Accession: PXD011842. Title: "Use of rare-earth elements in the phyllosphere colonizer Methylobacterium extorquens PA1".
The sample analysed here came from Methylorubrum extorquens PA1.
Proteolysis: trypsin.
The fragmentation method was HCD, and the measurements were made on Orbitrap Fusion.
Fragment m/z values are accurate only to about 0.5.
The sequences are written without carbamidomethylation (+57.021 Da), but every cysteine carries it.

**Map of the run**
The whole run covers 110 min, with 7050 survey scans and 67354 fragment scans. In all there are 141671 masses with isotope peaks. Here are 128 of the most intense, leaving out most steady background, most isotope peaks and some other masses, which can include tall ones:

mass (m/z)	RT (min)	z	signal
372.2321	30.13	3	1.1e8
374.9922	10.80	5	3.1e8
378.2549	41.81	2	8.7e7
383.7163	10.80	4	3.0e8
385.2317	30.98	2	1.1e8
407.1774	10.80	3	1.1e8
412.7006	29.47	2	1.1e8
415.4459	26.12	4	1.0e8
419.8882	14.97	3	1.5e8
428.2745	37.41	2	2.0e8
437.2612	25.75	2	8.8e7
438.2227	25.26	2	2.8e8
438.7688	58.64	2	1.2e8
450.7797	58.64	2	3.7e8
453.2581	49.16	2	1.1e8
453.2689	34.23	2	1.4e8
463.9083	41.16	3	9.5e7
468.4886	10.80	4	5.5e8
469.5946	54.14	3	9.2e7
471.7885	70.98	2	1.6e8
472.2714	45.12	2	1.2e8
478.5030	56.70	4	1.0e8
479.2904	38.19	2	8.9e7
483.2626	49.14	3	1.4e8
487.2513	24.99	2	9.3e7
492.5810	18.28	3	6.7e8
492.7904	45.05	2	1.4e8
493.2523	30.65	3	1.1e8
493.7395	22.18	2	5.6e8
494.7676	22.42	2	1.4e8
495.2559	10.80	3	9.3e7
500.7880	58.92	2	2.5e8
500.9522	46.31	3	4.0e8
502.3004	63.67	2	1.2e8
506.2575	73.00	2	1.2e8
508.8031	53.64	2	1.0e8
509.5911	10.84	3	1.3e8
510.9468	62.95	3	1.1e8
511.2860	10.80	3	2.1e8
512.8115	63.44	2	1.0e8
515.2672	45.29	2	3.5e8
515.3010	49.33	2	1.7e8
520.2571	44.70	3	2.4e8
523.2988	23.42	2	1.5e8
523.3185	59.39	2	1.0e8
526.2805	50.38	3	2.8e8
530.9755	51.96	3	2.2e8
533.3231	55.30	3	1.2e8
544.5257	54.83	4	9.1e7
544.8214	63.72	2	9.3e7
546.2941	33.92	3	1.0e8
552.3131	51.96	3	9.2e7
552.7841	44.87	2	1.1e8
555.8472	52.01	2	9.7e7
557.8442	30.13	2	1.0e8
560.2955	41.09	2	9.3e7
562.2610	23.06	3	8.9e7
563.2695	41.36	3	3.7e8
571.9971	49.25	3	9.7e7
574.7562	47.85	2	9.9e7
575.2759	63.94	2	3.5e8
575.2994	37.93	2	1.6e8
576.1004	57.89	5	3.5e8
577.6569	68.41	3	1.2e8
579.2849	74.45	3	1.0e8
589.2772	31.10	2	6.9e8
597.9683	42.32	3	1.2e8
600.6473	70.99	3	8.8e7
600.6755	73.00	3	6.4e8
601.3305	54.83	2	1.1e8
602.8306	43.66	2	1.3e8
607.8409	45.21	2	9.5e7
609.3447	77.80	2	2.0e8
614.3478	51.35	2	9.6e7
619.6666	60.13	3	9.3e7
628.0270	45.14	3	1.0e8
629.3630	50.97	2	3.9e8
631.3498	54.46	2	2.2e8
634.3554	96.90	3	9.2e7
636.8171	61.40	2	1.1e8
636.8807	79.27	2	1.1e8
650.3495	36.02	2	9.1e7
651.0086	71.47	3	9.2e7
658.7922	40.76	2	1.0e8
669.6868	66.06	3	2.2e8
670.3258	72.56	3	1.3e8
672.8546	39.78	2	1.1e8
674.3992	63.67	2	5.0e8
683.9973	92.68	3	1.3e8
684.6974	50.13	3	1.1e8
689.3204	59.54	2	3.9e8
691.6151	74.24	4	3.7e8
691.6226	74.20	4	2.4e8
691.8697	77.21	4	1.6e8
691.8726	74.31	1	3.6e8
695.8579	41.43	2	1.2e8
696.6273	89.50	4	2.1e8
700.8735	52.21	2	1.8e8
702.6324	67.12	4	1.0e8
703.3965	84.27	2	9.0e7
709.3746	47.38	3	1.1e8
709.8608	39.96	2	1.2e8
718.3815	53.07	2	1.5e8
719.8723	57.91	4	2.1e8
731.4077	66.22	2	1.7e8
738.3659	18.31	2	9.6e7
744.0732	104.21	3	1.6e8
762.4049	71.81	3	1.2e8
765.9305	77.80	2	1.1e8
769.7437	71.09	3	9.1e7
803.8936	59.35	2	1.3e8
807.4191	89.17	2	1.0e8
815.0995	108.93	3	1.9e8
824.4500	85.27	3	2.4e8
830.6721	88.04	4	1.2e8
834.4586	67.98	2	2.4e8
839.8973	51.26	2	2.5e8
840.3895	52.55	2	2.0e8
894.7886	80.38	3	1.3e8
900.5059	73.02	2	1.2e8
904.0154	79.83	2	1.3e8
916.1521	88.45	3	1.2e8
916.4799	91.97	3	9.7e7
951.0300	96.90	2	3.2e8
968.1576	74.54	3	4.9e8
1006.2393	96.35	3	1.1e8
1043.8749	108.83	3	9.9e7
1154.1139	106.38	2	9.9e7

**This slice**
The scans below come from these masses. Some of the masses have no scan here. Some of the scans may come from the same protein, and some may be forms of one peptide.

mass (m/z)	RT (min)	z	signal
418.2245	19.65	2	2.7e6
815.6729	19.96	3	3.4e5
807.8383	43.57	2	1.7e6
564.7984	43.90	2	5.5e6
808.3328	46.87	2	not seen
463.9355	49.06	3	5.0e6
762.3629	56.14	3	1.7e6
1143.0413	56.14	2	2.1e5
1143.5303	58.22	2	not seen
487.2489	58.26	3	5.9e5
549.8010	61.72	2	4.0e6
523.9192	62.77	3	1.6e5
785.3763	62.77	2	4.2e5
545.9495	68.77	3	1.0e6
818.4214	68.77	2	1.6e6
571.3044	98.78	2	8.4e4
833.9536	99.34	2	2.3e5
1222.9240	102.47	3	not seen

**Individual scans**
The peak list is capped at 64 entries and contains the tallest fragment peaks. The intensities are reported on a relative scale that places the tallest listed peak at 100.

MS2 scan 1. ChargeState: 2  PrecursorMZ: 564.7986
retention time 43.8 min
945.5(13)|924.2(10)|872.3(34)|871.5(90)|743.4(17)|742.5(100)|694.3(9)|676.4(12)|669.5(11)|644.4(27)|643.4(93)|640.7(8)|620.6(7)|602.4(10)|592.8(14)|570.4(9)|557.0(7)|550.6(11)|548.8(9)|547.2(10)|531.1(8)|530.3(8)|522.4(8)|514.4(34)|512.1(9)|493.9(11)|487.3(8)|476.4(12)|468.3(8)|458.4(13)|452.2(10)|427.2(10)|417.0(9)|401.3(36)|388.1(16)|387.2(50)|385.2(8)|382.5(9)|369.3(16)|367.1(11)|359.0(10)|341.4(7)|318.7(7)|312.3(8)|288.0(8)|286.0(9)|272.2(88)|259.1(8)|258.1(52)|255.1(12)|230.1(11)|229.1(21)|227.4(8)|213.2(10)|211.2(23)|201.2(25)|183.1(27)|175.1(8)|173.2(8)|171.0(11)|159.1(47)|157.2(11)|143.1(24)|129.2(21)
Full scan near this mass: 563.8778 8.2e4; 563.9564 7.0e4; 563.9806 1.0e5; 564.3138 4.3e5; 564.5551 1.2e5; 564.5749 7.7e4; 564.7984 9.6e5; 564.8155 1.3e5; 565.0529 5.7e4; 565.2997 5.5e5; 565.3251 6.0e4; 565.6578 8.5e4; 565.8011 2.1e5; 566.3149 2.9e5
Shortlist:
1. TGVEVEIEPR 0.99
Protein: Integration host factor subunit alpha (ihfA, A9W4E5, Methylorubrum extorquens)
Fragment annotation:
y6: 742.5
y5: 643.4
y7: 871.5
y2: 272.2
b3: 258.1
b4: 387.2
b2: 159.1
y3: 401.3
y7 isotope: 872.3
y4: 514.4
y5 isotope: 644.4
y6 isotope: 743.4
b4 isotope: 388.1
b4-H2O: 369.3
y1-H2O: 157.2
b5-H2O: 468.3
y1: 175.1

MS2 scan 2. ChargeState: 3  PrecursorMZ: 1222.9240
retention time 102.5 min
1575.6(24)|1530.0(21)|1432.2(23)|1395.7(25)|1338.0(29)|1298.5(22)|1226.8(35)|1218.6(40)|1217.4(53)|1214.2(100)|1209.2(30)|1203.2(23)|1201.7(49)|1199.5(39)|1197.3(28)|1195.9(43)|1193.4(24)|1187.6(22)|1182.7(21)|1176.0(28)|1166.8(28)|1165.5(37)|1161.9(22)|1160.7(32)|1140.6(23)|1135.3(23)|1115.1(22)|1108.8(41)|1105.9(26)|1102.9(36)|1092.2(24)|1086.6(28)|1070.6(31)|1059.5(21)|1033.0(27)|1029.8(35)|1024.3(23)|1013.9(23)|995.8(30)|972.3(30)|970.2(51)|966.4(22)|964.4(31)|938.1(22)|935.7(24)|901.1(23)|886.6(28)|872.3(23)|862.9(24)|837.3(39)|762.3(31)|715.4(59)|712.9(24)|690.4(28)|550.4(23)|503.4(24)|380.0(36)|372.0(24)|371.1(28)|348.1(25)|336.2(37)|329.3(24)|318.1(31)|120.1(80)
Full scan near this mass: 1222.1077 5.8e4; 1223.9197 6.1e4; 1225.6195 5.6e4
Shortlist: none found

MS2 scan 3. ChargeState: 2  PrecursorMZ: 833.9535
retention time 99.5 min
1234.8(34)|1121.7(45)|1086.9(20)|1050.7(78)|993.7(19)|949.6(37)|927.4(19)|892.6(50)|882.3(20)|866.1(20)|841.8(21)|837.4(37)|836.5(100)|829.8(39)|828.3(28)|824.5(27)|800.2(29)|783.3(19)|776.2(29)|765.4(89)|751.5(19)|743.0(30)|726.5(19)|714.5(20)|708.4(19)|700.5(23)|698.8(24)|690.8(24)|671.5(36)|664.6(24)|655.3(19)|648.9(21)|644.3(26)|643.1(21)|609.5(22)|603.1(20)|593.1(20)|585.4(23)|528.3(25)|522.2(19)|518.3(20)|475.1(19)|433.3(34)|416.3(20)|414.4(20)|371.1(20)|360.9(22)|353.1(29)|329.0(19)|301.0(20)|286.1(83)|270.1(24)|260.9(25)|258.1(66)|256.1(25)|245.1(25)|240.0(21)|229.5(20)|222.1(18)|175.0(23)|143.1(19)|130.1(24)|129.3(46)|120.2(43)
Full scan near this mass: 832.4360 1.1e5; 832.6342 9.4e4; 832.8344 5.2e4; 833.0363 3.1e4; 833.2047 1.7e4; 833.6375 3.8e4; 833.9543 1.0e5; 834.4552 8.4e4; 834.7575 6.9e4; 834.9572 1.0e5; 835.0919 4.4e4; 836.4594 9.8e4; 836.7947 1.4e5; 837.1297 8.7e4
Shortlist:
1. WVFLATLAGSTTLMR 0.99
Protein: 2-dehydropantoate 2-reductase (panE, A0AAX3W9E3, Methylorubrum extorquens)
Fragment annotation:
y8: 836.5
y7: 765.4
b2: 286.1
y10: 1050.7
a2: 258.1
y11: 1121.7
imm. F: 120.2
y8 isotope: 837.4
y9: 949.6
y12: 1234.8
b3: 433.3
b4-H2O: 528.3
b6-H2O: 700.5
y1: 175.0
a4: 518.3
y6: 708.4

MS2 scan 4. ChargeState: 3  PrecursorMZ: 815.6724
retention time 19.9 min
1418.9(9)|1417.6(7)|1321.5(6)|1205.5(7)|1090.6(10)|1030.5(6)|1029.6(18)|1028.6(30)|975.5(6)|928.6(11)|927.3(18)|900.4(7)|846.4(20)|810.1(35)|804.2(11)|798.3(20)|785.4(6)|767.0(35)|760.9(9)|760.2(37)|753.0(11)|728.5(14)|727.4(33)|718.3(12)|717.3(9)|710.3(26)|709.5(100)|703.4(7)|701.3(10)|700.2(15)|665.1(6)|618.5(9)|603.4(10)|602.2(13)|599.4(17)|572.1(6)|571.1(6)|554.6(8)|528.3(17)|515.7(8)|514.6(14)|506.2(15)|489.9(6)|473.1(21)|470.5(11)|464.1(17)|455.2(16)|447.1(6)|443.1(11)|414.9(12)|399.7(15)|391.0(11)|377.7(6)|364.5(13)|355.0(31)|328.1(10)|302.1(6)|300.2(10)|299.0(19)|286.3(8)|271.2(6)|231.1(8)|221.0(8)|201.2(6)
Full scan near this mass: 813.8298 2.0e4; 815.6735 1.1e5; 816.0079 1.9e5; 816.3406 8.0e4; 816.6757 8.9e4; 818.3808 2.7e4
Shortlist:
1. NREQAQAETPDDDEEDEGSGPR 0.99
Protein: Peptidase M23B (TK0001_5153, A0A2N9AWS1, Methylorubrum extorquens)
Fragment annotation:
y13++: 709.5
y14++: 760.2
precursor-H2O+++: 810.1
b6: 727.4
b9: 1028.6
y5: 473.1
b7: 798.3
y8: 846.4
b8: 927.3
b9 isotope: 1029.6
b4: 528.3
b5: 599.4
b8++: 464.1
y7-NH3 or y13-H2O++: 700.2
b7++: 399.7
b9++: 514.6
b6 isotope: 728.5
y6: 602.2
b6++: 364.5
y10: 1090.6
y7: 717.3
y11: 1205.5
y13: 1417.6
b2: 271.2
y9: 975.5

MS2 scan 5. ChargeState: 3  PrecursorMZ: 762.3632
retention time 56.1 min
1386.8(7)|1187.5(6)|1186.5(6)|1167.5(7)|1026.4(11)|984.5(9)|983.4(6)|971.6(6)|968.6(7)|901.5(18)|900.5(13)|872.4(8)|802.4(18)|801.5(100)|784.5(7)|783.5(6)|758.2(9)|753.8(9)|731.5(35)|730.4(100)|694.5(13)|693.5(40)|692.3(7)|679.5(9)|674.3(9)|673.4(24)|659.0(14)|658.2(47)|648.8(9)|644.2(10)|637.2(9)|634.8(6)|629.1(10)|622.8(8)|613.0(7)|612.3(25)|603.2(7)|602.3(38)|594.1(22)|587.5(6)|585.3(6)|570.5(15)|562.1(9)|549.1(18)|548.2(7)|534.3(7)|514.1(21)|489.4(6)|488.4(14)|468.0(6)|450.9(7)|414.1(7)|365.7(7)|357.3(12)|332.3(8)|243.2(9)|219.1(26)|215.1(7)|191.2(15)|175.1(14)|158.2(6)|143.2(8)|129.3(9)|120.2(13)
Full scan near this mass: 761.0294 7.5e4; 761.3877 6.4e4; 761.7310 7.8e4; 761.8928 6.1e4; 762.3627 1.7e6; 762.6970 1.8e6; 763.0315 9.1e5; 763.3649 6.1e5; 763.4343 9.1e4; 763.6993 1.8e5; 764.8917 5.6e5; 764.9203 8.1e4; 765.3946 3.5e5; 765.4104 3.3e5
Shortlist:
1. AFIEALHDECQAVAGANGNAAR 0.99
Protein: 2-dehydropantoate 2-reductase (panE, A0AAX3W9E3, Methylorubrum extorquens)
Fragment annotation:
y8: 730.4
y9: 801.5
b11++: 658.2
b12++: 693.5
y6: 602.3
y8 isotope: 731.5
b2: 219.1
y7: 673.4
b10++: 594.1
b9++: 514.1
y9 isotope: 802.4
a2: 191.2
y1: 175.1
y5: 488.4
y10: 900.5
imm. F: 120.2
b9: 1026.4
y7 isotope: 674.3
b11-H2O++: 648.8
b3: 332.3
y8++: 365.7
y19-H2O++: 968.6
y6 isotope: 603.2
y10++: 450.9
y9-H2O: 783.5
y11: 971.6
y1-NH3: 158.2
b10: 1186.5

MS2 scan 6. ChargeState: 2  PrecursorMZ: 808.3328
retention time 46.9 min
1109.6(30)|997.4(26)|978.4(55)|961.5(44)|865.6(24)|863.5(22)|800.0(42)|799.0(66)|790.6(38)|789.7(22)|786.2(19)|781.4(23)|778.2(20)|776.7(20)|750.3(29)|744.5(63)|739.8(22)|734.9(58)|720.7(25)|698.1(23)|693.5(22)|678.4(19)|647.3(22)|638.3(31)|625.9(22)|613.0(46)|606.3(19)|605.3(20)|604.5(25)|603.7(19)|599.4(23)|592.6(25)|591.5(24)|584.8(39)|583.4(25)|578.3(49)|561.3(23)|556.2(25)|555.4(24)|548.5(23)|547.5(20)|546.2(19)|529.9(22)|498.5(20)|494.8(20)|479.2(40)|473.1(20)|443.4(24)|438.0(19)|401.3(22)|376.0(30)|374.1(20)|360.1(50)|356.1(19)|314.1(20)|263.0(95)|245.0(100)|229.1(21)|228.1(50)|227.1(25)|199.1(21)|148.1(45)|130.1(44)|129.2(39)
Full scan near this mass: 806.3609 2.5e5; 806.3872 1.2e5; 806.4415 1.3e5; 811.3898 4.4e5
Shortlist:
1. INGGHVN[Deamidated]GLDMDEDE 0.98
Protein: Integration host factor subunit alpha (ihfA, A9W4E5, Methylorubrum extorquens)
Fragment annotation:
y2: 263.0
precursor-H2O++: 799.0
b14++: 734.9
b10: 978.4
b2: 228.1
b6: 578.3
b12++: 613.0
y1: 148.1
b5: 479.2
y5: 638.3
b11: 1109.6
b8: 750.3
b6-NH3: 561.3
b9: 863.5
y3-H2O: 374.1
a4: 314.1

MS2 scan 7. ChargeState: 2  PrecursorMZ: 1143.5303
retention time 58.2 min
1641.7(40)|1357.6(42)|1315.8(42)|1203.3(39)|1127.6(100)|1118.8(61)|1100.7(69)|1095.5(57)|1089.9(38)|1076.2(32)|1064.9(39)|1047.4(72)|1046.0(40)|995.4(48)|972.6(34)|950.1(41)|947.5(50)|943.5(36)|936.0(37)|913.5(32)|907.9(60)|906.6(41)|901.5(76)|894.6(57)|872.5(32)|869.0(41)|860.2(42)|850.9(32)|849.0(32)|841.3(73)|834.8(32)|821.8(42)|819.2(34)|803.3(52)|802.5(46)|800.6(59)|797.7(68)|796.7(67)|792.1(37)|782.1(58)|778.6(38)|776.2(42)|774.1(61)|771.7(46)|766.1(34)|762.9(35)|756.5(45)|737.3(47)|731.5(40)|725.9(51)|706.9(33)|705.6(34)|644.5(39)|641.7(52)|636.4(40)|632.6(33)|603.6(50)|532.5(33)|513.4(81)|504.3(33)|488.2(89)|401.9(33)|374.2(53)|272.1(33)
Shortlist:
1. AFIEALHDECQAVAGAN[Deamidated]GNAAR 0.95
Protein: 2-dehydropantoate 2-reductase (panE, A0AAX3W9E3, Methylorubrum extorquens)
Fragment annotation:
y5: 488.2
y10: 901.5
y12: 1100.7
y9: 802.5
y16++: 821.8
y16: 1641.7
y8: 731.5
y11: 972.6
b5: 532.5
y18++: 913.5

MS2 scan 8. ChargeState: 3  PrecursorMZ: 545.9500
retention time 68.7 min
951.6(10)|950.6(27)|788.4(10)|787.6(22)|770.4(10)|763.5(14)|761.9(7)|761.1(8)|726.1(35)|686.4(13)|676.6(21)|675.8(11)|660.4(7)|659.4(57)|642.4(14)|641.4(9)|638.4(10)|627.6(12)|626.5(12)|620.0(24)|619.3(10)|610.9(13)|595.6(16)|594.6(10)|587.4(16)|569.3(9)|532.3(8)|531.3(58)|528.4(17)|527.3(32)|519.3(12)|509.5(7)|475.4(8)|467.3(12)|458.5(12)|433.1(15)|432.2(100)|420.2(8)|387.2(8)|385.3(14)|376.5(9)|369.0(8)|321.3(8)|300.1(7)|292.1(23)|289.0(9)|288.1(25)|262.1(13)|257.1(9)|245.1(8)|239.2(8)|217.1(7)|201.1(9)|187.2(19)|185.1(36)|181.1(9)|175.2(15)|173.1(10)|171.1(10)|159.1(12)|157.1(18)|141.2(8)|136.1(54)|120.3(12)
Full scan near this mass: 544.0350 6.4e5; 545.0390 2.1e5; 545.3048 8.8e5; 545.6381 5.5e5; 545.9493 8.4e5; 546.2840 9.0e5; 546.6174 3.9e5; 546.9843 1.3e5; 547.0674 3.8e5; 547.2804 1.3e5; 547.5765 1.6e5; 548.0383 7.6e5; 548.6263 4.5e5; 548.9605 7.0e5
Shortlist:
1. ADLSEAVYQQVGLSR 0.99
Protein: Integration host factor subunit alpha (ihfA, A9W4E5, Methylorubrum extorquens)
Fragment annotation:
y4: 432.2
y5: 531.3
y6: 659.4
imm. Y: 136.1
y8: 950.6
y7: 787.6
b2: 187.2
y1-H2O: 157.1
b6: 587.4
y1: 175.2
y4 isotope: 433.1
y6-NH3: 642.4
b7: 686.4
y2: 262.1
a2: 159.1
y7 isotope: 788.4
y7-NH3: 770.4
y8 isotope: 951.6
b6-H2O: 569.3
y6-H2O: 641.4
b4: 387.2
y2-NH3: 245.1
y5 isotope: 532.3
y6 isotope: 660.4
b3: 300.1

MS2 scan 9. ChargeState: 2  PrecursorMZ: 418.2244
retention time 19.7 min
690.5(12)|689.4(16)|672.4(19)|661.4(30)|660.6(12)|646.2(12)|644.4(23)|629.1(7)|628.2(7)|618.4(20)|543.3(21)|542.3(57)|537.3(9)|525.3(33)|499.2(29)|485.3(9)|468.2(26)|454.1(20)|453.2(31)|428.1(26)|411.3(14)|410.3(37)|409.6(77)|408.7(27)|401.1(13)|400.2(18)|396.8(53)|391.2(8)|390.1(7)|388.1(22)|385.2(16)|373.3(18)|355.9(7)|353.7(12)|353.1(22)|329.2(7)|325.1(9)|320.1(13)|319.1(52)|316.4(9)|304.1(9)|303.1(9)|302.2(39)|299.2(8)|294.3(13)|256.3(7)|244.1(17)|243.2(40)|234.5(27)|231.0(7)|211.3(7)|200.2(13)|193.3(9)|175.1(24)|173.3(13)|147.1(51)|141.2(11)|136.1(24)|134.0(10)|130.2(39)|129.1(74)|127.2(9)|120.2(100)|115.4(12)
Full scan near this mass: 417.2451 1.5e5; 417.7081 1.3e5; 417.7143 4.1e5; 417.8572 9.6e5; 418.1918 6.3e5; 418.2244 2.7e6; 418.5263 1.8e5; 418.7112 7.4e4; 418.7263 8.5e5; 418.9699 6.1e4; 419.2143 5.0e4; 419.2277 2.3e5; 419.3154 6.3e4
Shortlist: not identified

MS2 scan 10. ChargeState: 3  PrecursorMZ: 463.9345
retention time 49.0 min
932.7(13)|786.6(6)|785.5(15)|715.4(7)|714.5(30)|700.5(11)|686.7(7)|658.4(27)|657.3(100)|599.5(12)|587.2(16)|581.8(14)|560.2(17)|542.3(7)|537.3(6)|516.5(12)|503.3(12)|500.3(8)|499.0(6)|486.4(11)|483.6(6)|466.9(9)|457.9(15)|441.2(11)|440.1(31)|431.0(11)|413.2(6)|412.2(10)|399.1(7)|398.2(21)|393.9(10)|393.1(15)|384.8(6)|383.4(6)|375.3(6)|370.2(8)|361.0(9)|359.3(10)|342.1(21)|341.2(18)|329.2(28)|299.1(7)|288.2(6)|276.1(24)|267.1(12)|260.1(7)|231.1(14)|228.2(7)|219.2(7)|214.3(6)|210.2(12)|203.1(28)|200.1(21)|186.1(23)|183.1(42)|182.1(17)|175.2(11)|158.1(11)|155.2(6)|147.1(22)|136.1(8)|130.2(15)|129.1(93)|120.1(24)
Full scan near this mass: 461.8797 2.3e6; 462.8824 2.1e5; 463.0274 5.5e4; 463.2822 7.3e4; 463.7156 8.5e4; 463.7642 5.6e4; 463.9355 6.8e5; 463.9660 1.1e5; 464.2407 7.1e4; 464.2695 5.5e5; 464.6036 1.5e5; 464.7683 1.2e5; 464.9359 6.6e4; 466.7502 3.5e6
Shortlist:
1. QVMVFKPSNVLK 0.99
Protein: Integration host factor subunit alpha (ihfA, A9W4E5, Methylorubrum extorquens)
Fragment annotation:
y6: 657.3
y1-H2O: 129.1
b4-H2O: 440.1
y6++: 329.2
y6 isotope: 658.4
imm. F: 120.1
y1: 147.1
b3-NH3 or y3-NH3: 342.1
a2: 200.1
y3-H2O or b3-H2O: 341.2
y5: 560.2
b5-H2O: 587.2
y7++: 393.1
y7: 785.5
y10++: 581.8
y8: 932.7
b2-H2O: 210.2
y9++ or b9++: 516.5
y3: 359.3
y8++: 466.9
y5-H2O: 542.3
y2: 260.1
b2: 228.2
y7 isotope: 786.6

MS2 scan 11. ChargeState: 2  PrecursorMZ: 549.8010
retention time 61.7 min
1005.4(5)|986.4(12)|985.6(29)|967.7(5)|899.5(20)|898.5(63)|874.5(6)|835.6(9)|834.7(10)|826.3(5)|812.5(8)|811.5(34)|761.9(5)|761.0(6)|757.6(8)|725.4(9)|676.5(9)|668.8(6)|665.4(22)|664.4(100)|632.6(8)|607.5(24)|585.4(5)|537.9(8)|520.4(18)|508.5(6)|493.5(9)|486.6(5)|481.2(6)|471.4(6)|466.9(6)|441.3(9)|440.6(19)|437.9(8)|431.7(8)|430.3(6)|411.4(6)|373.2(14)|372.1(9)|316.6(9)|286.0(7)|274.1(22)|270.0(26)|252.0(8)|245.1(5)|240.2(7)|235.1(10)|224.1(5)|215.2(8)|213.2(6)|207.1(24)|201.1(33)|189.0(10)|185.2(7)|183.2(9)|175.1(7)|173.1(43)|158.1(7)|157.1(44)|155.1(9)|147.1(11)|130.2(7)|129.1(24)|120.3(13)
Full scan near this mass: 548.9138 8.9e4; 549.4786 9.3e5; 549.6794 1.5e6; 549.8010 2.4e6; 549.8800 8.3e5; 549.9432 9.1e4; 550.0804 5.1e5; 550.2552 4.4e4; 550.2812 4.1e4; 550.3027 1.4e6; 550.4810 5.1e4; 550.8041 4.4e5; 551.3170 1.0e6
Shortlist:
1. LSSFGSFVVR 0.99
Protein: Integration host factor subunit alpha (ihfA, A9W4E5, Methylorubrum extorquens)
Fragment annotation:
y6: 664.4
y8: 898.5
y1-H2O: 157.1
a2: 173.1
y7: 811.5
b2: 201.1
y9: 985.6
y5: 607.5
y6 isotope: 665.4
y8 isotope: 899.5
y4: 520.4
y3: 373.2
y9 isotope: 986.4
b2-H2O: 183.2
y9++: 493.5
y7 isotope: 812.5
y1: 175.1

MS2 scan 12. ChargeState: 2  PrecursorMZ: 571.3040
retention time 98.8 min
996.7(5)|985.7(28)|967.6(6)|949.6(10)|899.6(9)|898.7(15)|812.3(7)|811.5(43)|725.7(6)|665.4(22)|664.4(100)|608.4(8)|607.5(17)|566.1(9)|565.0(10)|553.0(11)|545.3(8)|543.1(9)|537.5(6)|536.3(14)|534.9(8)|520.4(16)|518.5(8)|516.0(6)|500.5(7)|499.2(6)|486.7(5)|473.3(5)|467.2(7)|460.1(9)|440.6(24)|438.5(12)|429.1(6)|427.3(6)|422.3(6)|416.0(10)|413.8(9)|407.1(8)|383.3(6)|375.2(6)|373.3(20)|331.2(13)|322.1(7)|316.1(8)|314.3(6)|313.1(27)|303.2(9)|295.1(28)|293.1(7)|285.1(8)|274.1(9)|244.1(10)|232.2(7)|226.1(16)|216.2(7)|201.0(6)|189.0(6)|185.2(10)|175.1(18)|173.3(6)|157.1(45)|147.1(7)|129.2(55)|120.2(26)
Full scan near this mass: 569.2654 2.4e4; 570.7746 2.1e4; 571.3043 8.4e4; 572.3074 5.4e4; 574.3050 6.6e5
Compared with scan 11, this peptide measures about 43.01 Da heavier. Shared peaks include scan 11's y1, y3, y4, y5, y6, y7 and y9. Moved by the same mass: that scan's b2 to 244.1.
Shortlist:
1. [Carbamyl]-LSSFGSFVVR 0.90
Protein: Integration host factor subunit alpha (ihfA, A9W4E5, Methylorubrum extorquens)
Fragment annotation:
y6: 664.4
a1: 129.2
b1: 157.1
y7: 811.5
y9: 985.7
imm. F: 120.2
y6 isotope: 665.4
y3: 373.3
y1: 175.1
y5: 607.5
b2-H2O: 226.1
y4: 520.4
b3: 331.2
b2: 244.1
y2: 274.1
a3: 303.2
y5 isotope: 608.4
a2: 216.2
y7 isotope: 812.3

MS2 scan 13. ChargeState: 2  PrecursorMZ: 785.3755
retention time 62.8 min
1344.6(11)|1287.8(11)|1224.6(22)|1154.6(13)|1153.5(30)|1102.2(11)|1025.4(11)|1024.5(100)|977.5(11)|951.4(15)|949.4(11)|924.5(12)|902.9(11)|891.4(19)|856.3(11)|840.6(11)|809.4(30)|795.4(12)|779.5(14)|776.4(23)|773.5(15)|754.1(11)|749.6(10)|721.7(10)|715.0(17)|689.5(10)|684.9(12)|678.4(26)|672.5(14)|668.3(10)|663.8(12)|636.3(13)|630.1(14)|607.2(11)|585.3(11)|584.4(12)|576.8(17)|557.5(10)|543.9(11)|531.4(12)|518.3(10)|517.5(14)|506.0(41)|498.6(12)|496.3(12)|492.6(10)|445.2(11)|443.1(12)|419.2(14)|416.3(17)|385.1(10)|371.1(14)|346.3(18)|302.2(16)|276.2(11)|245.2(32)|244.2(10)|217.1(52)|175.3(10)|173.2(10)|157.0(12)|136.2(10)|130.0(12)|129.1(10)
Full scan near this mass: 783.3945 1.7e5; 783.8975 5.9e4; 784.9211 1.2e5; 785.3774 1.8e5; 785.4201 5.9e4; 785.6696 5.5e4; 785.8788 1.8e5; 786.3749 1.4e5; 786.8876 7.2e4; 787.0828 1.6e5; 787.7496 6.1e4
Shortlist:
1. MLTAEGSAMTASMLR 0.99
Protein: 2-dehydropantoate 2-reductase (panE, A0AAX3W9E3, Methylorubrum extorquens)
Fragment annotation:
y10: 1024.5
a2: 217.1
b2: 245.2
y11: 1153.5
y7: 809.4
y6: 678.4
precursor-H2O++: 776.4
y12: 1224.6
b3: 346.3
y3: 419.2
y11 isotope: 1154.6
y1-H2O: 157.0
y10 isotope: 1025.4
a5: 518.3

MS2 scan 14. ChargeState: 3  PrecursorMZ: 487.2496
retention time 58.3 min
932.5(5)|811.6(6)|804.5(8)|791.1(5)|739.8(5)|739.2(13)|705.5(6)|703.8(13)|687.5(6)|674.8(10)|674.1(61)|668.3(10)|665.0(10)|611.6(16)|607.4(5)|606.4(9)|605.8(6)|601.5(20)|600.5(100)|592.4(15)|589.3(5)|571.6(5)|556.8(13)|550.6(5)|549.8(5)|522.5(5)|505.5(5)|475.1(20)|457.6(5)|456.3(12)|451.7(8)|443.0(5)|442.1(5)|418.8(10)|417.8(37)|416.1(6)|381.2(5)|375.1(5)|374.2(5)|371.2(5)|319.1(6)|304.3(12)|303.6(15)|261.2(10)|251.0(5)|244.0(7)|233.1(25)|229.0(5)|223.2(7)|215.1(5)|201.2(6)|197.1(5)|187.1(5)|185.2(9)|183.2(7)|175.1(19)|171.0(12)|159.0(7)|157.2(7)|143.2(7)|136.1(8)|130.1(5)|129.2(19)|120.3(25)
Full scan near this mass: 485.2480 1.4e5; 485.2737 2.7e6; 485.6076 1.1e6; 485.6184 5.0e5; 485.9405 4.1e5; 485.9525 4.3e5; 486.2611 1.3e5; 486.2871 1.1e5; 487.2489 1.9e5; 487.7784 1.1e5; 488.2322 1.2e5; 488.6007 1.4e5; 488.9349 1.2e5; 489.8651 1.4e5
Shortlist:
1. IFSYDIDFQRR 0.99
Protein: Peptidase M23B (TK0001_5153, A0A2N9AWS1, Methylorubrum extorquens)
Fragment annotation:
y9++: 600.5
y10++: 674.1
y6++: 417.8
a2: 233.1
imm. F: 120.3
y7++: 475.1
y1: 175.1
y8++: 556.8
b6: 739.2
y10-H2O++: 665.0
b2: 261.2
y4: 606.4
imm. Y: 136.1
y4-NH3: 589.3

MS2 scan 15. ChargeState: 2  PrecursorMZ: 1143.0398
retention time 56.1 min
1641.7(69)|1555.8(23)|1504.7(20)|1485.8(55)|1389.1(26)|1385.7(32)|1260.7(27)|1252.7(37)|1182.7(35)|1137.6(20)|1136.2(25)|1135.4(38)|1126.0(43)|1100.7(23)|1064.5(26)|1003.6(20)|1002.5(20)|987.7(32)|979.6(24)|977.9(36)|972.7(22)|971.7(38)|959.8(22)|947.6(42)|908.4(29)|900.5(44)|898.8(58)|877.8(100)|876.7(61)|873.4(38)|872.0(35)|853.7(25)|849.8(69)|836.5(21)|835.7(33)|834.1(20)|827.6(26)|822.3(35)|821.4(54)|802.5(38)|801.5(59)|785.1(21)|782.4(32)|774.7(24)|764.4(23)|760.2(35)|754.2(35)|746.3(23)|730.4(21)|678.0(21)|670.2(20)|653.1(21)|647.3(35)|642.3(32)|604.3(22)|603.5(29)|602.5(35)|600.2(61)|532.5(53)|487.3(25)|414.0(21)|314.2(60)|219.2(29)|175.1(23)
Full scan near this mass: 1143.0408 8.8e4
Same neutral mass as scan 5, in a different charge state and at about the same time. Recurring here: that scan's b2, y1, y6, y8, y9, y10 and y11.
Shortlist:
1. AFIEALHDECQAVAGANGNAAR 0.99
Protein: 2-dehydropantoate 2-reductase (panE, A0AAX3W9E3, Methylorubrum extorquens)
Fragment annotation:
y17++: 877.8
y9: 801.5
b5: 532.5
y10: 900.5
y9 isotope: 802.5
y11: 971.7
y19++: 977.9
y6: 602.5
b7: 782.4
b12: 1385.7
b2: 219.2
y1: 175.1
b7-H2O: 764.4
b14: 1555.8
y11 isotope: 972.7
y8: 730.4

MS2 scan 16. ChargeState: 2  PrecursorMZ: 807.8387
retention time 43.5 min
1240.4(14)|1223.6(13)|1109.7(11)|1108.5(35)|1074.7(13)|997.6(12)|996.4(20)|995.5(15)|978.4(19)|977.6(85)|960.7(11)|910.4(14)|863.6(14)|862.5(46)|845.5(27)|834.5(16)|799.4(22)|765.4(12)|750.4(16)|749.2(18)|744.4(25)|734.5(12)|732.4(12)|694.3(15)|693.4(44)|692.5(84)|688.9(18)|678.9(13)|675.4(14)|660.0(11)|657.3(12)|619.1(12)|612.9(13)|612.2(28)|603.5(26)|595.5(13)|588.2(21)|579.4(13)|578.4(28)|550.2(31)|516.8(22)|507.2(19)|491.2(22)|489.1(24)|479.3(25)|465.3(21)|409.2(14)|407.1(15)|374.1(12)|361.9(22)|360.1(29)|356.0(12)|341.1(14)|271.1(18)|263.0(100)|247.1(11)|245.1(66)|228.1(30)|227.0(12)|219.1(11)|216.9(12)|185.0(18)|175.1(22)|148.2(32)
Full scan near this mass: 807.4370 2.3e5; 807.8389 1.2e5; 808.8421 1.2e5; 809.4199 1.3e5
Compared with scan 6, this peptide measures about 0.99 Da lighter. Shared peaks include scan 6's b2, b5, b6, y1 and y2.
Shortlist:
1. INGGHVNGLDMDEDE 0.99
Protein: Integration host factor subunit alpha (ihfA, A9W4E5, Methylorubrum extorquens)
Fragment annotation:
y2: 263.0
b10: 977.6
b7: 692.5
b9: 862.5
b7 isotope: 693.4
b11: 1108.5
y1: 148.2
b2: 228.1
b6: 578.4
b9-NH3: 845.5
b5: 479.3
y4: 507.2
b10 isotope: 978.4
b7-NH3: 675.4
b9 isotope: 863.6
b12: 1223.6
b6 isotope: 579.4
b8-NH3: 732.4
y3-H2O: 374.1
b11 isotope: 1109.7

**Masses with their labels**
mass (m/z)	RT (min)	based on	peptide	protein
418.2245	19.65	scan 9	unknown	-
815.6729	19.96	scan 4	NREQAQAETPDDDEEDEGSGPR	Peptidase M23B (A0A2N9AWS1)
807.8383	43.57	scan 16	INGGHVNGLDMDEDE	ihfA
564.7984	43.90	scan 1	TGVEVEIEPR	ihfA
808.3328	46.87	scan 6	INGGHVN[Deamidated]GLDMDEDE	ihfA
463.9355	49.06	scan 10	QVMVFKPSNVLK	ihfA
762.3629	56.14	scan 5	AFIEALHDECQAVAGANGNAAR	panE
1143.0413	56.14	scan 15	AFIEALHDECQAVAGANGNAAR	panE
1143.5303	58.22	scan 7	AFIEALHDECQAVAGAN[Deamidated]GNAAR	panE
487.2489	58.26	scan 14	IFSYDIDFQRR	Peptidase M23B (A0A2N9AWS1)
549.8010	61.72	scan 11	LSSFGSFVVR	ihfA
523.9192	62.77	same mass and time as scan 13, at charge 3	MLTAEGSAMTASMLR	panE
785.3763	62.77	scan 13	MLTAEGSAMTASMLR	panE
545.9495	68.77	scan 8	ADLSEAVYQQVGLSR	ihfA
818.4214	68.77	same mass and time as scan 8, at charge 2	ADLSEAVYQQVGLSR	ihfA
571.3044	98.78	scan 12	[Carbamyl]-LSSFGSFVVR	ihfA
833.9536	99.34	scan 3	WVFLATLAGSTTLMR	panE
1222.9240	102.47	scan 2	unknown	-

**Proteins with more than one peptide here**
- Scans 1, 6, 8, 10, 11, 12 and 16: 5 peptides of Integration host factor subunit alpha (ihfA, A9W4E5, Methylorubrum extorquens). These scans cover residues 9-23, 49-58, 70-91 and 94-108 of its 108 residues.
- Scans 3, 5, 7, 13 and 15: 3 peptides of 2-dehydropantoate 2-reductase (panE, A0AAX3W9E3, Methylorubrum extorquens). These scans cover residues 189-203, 217-238 and 248-262 of its 312 residues.
- Scans 4 and 14: 2 peptides of Peptidase M23B (TK0001_5153, A0A2N9AWS1, Methylorubrum extorquens). These scans cover residues 406-427 and 452-462 of its 697 residues.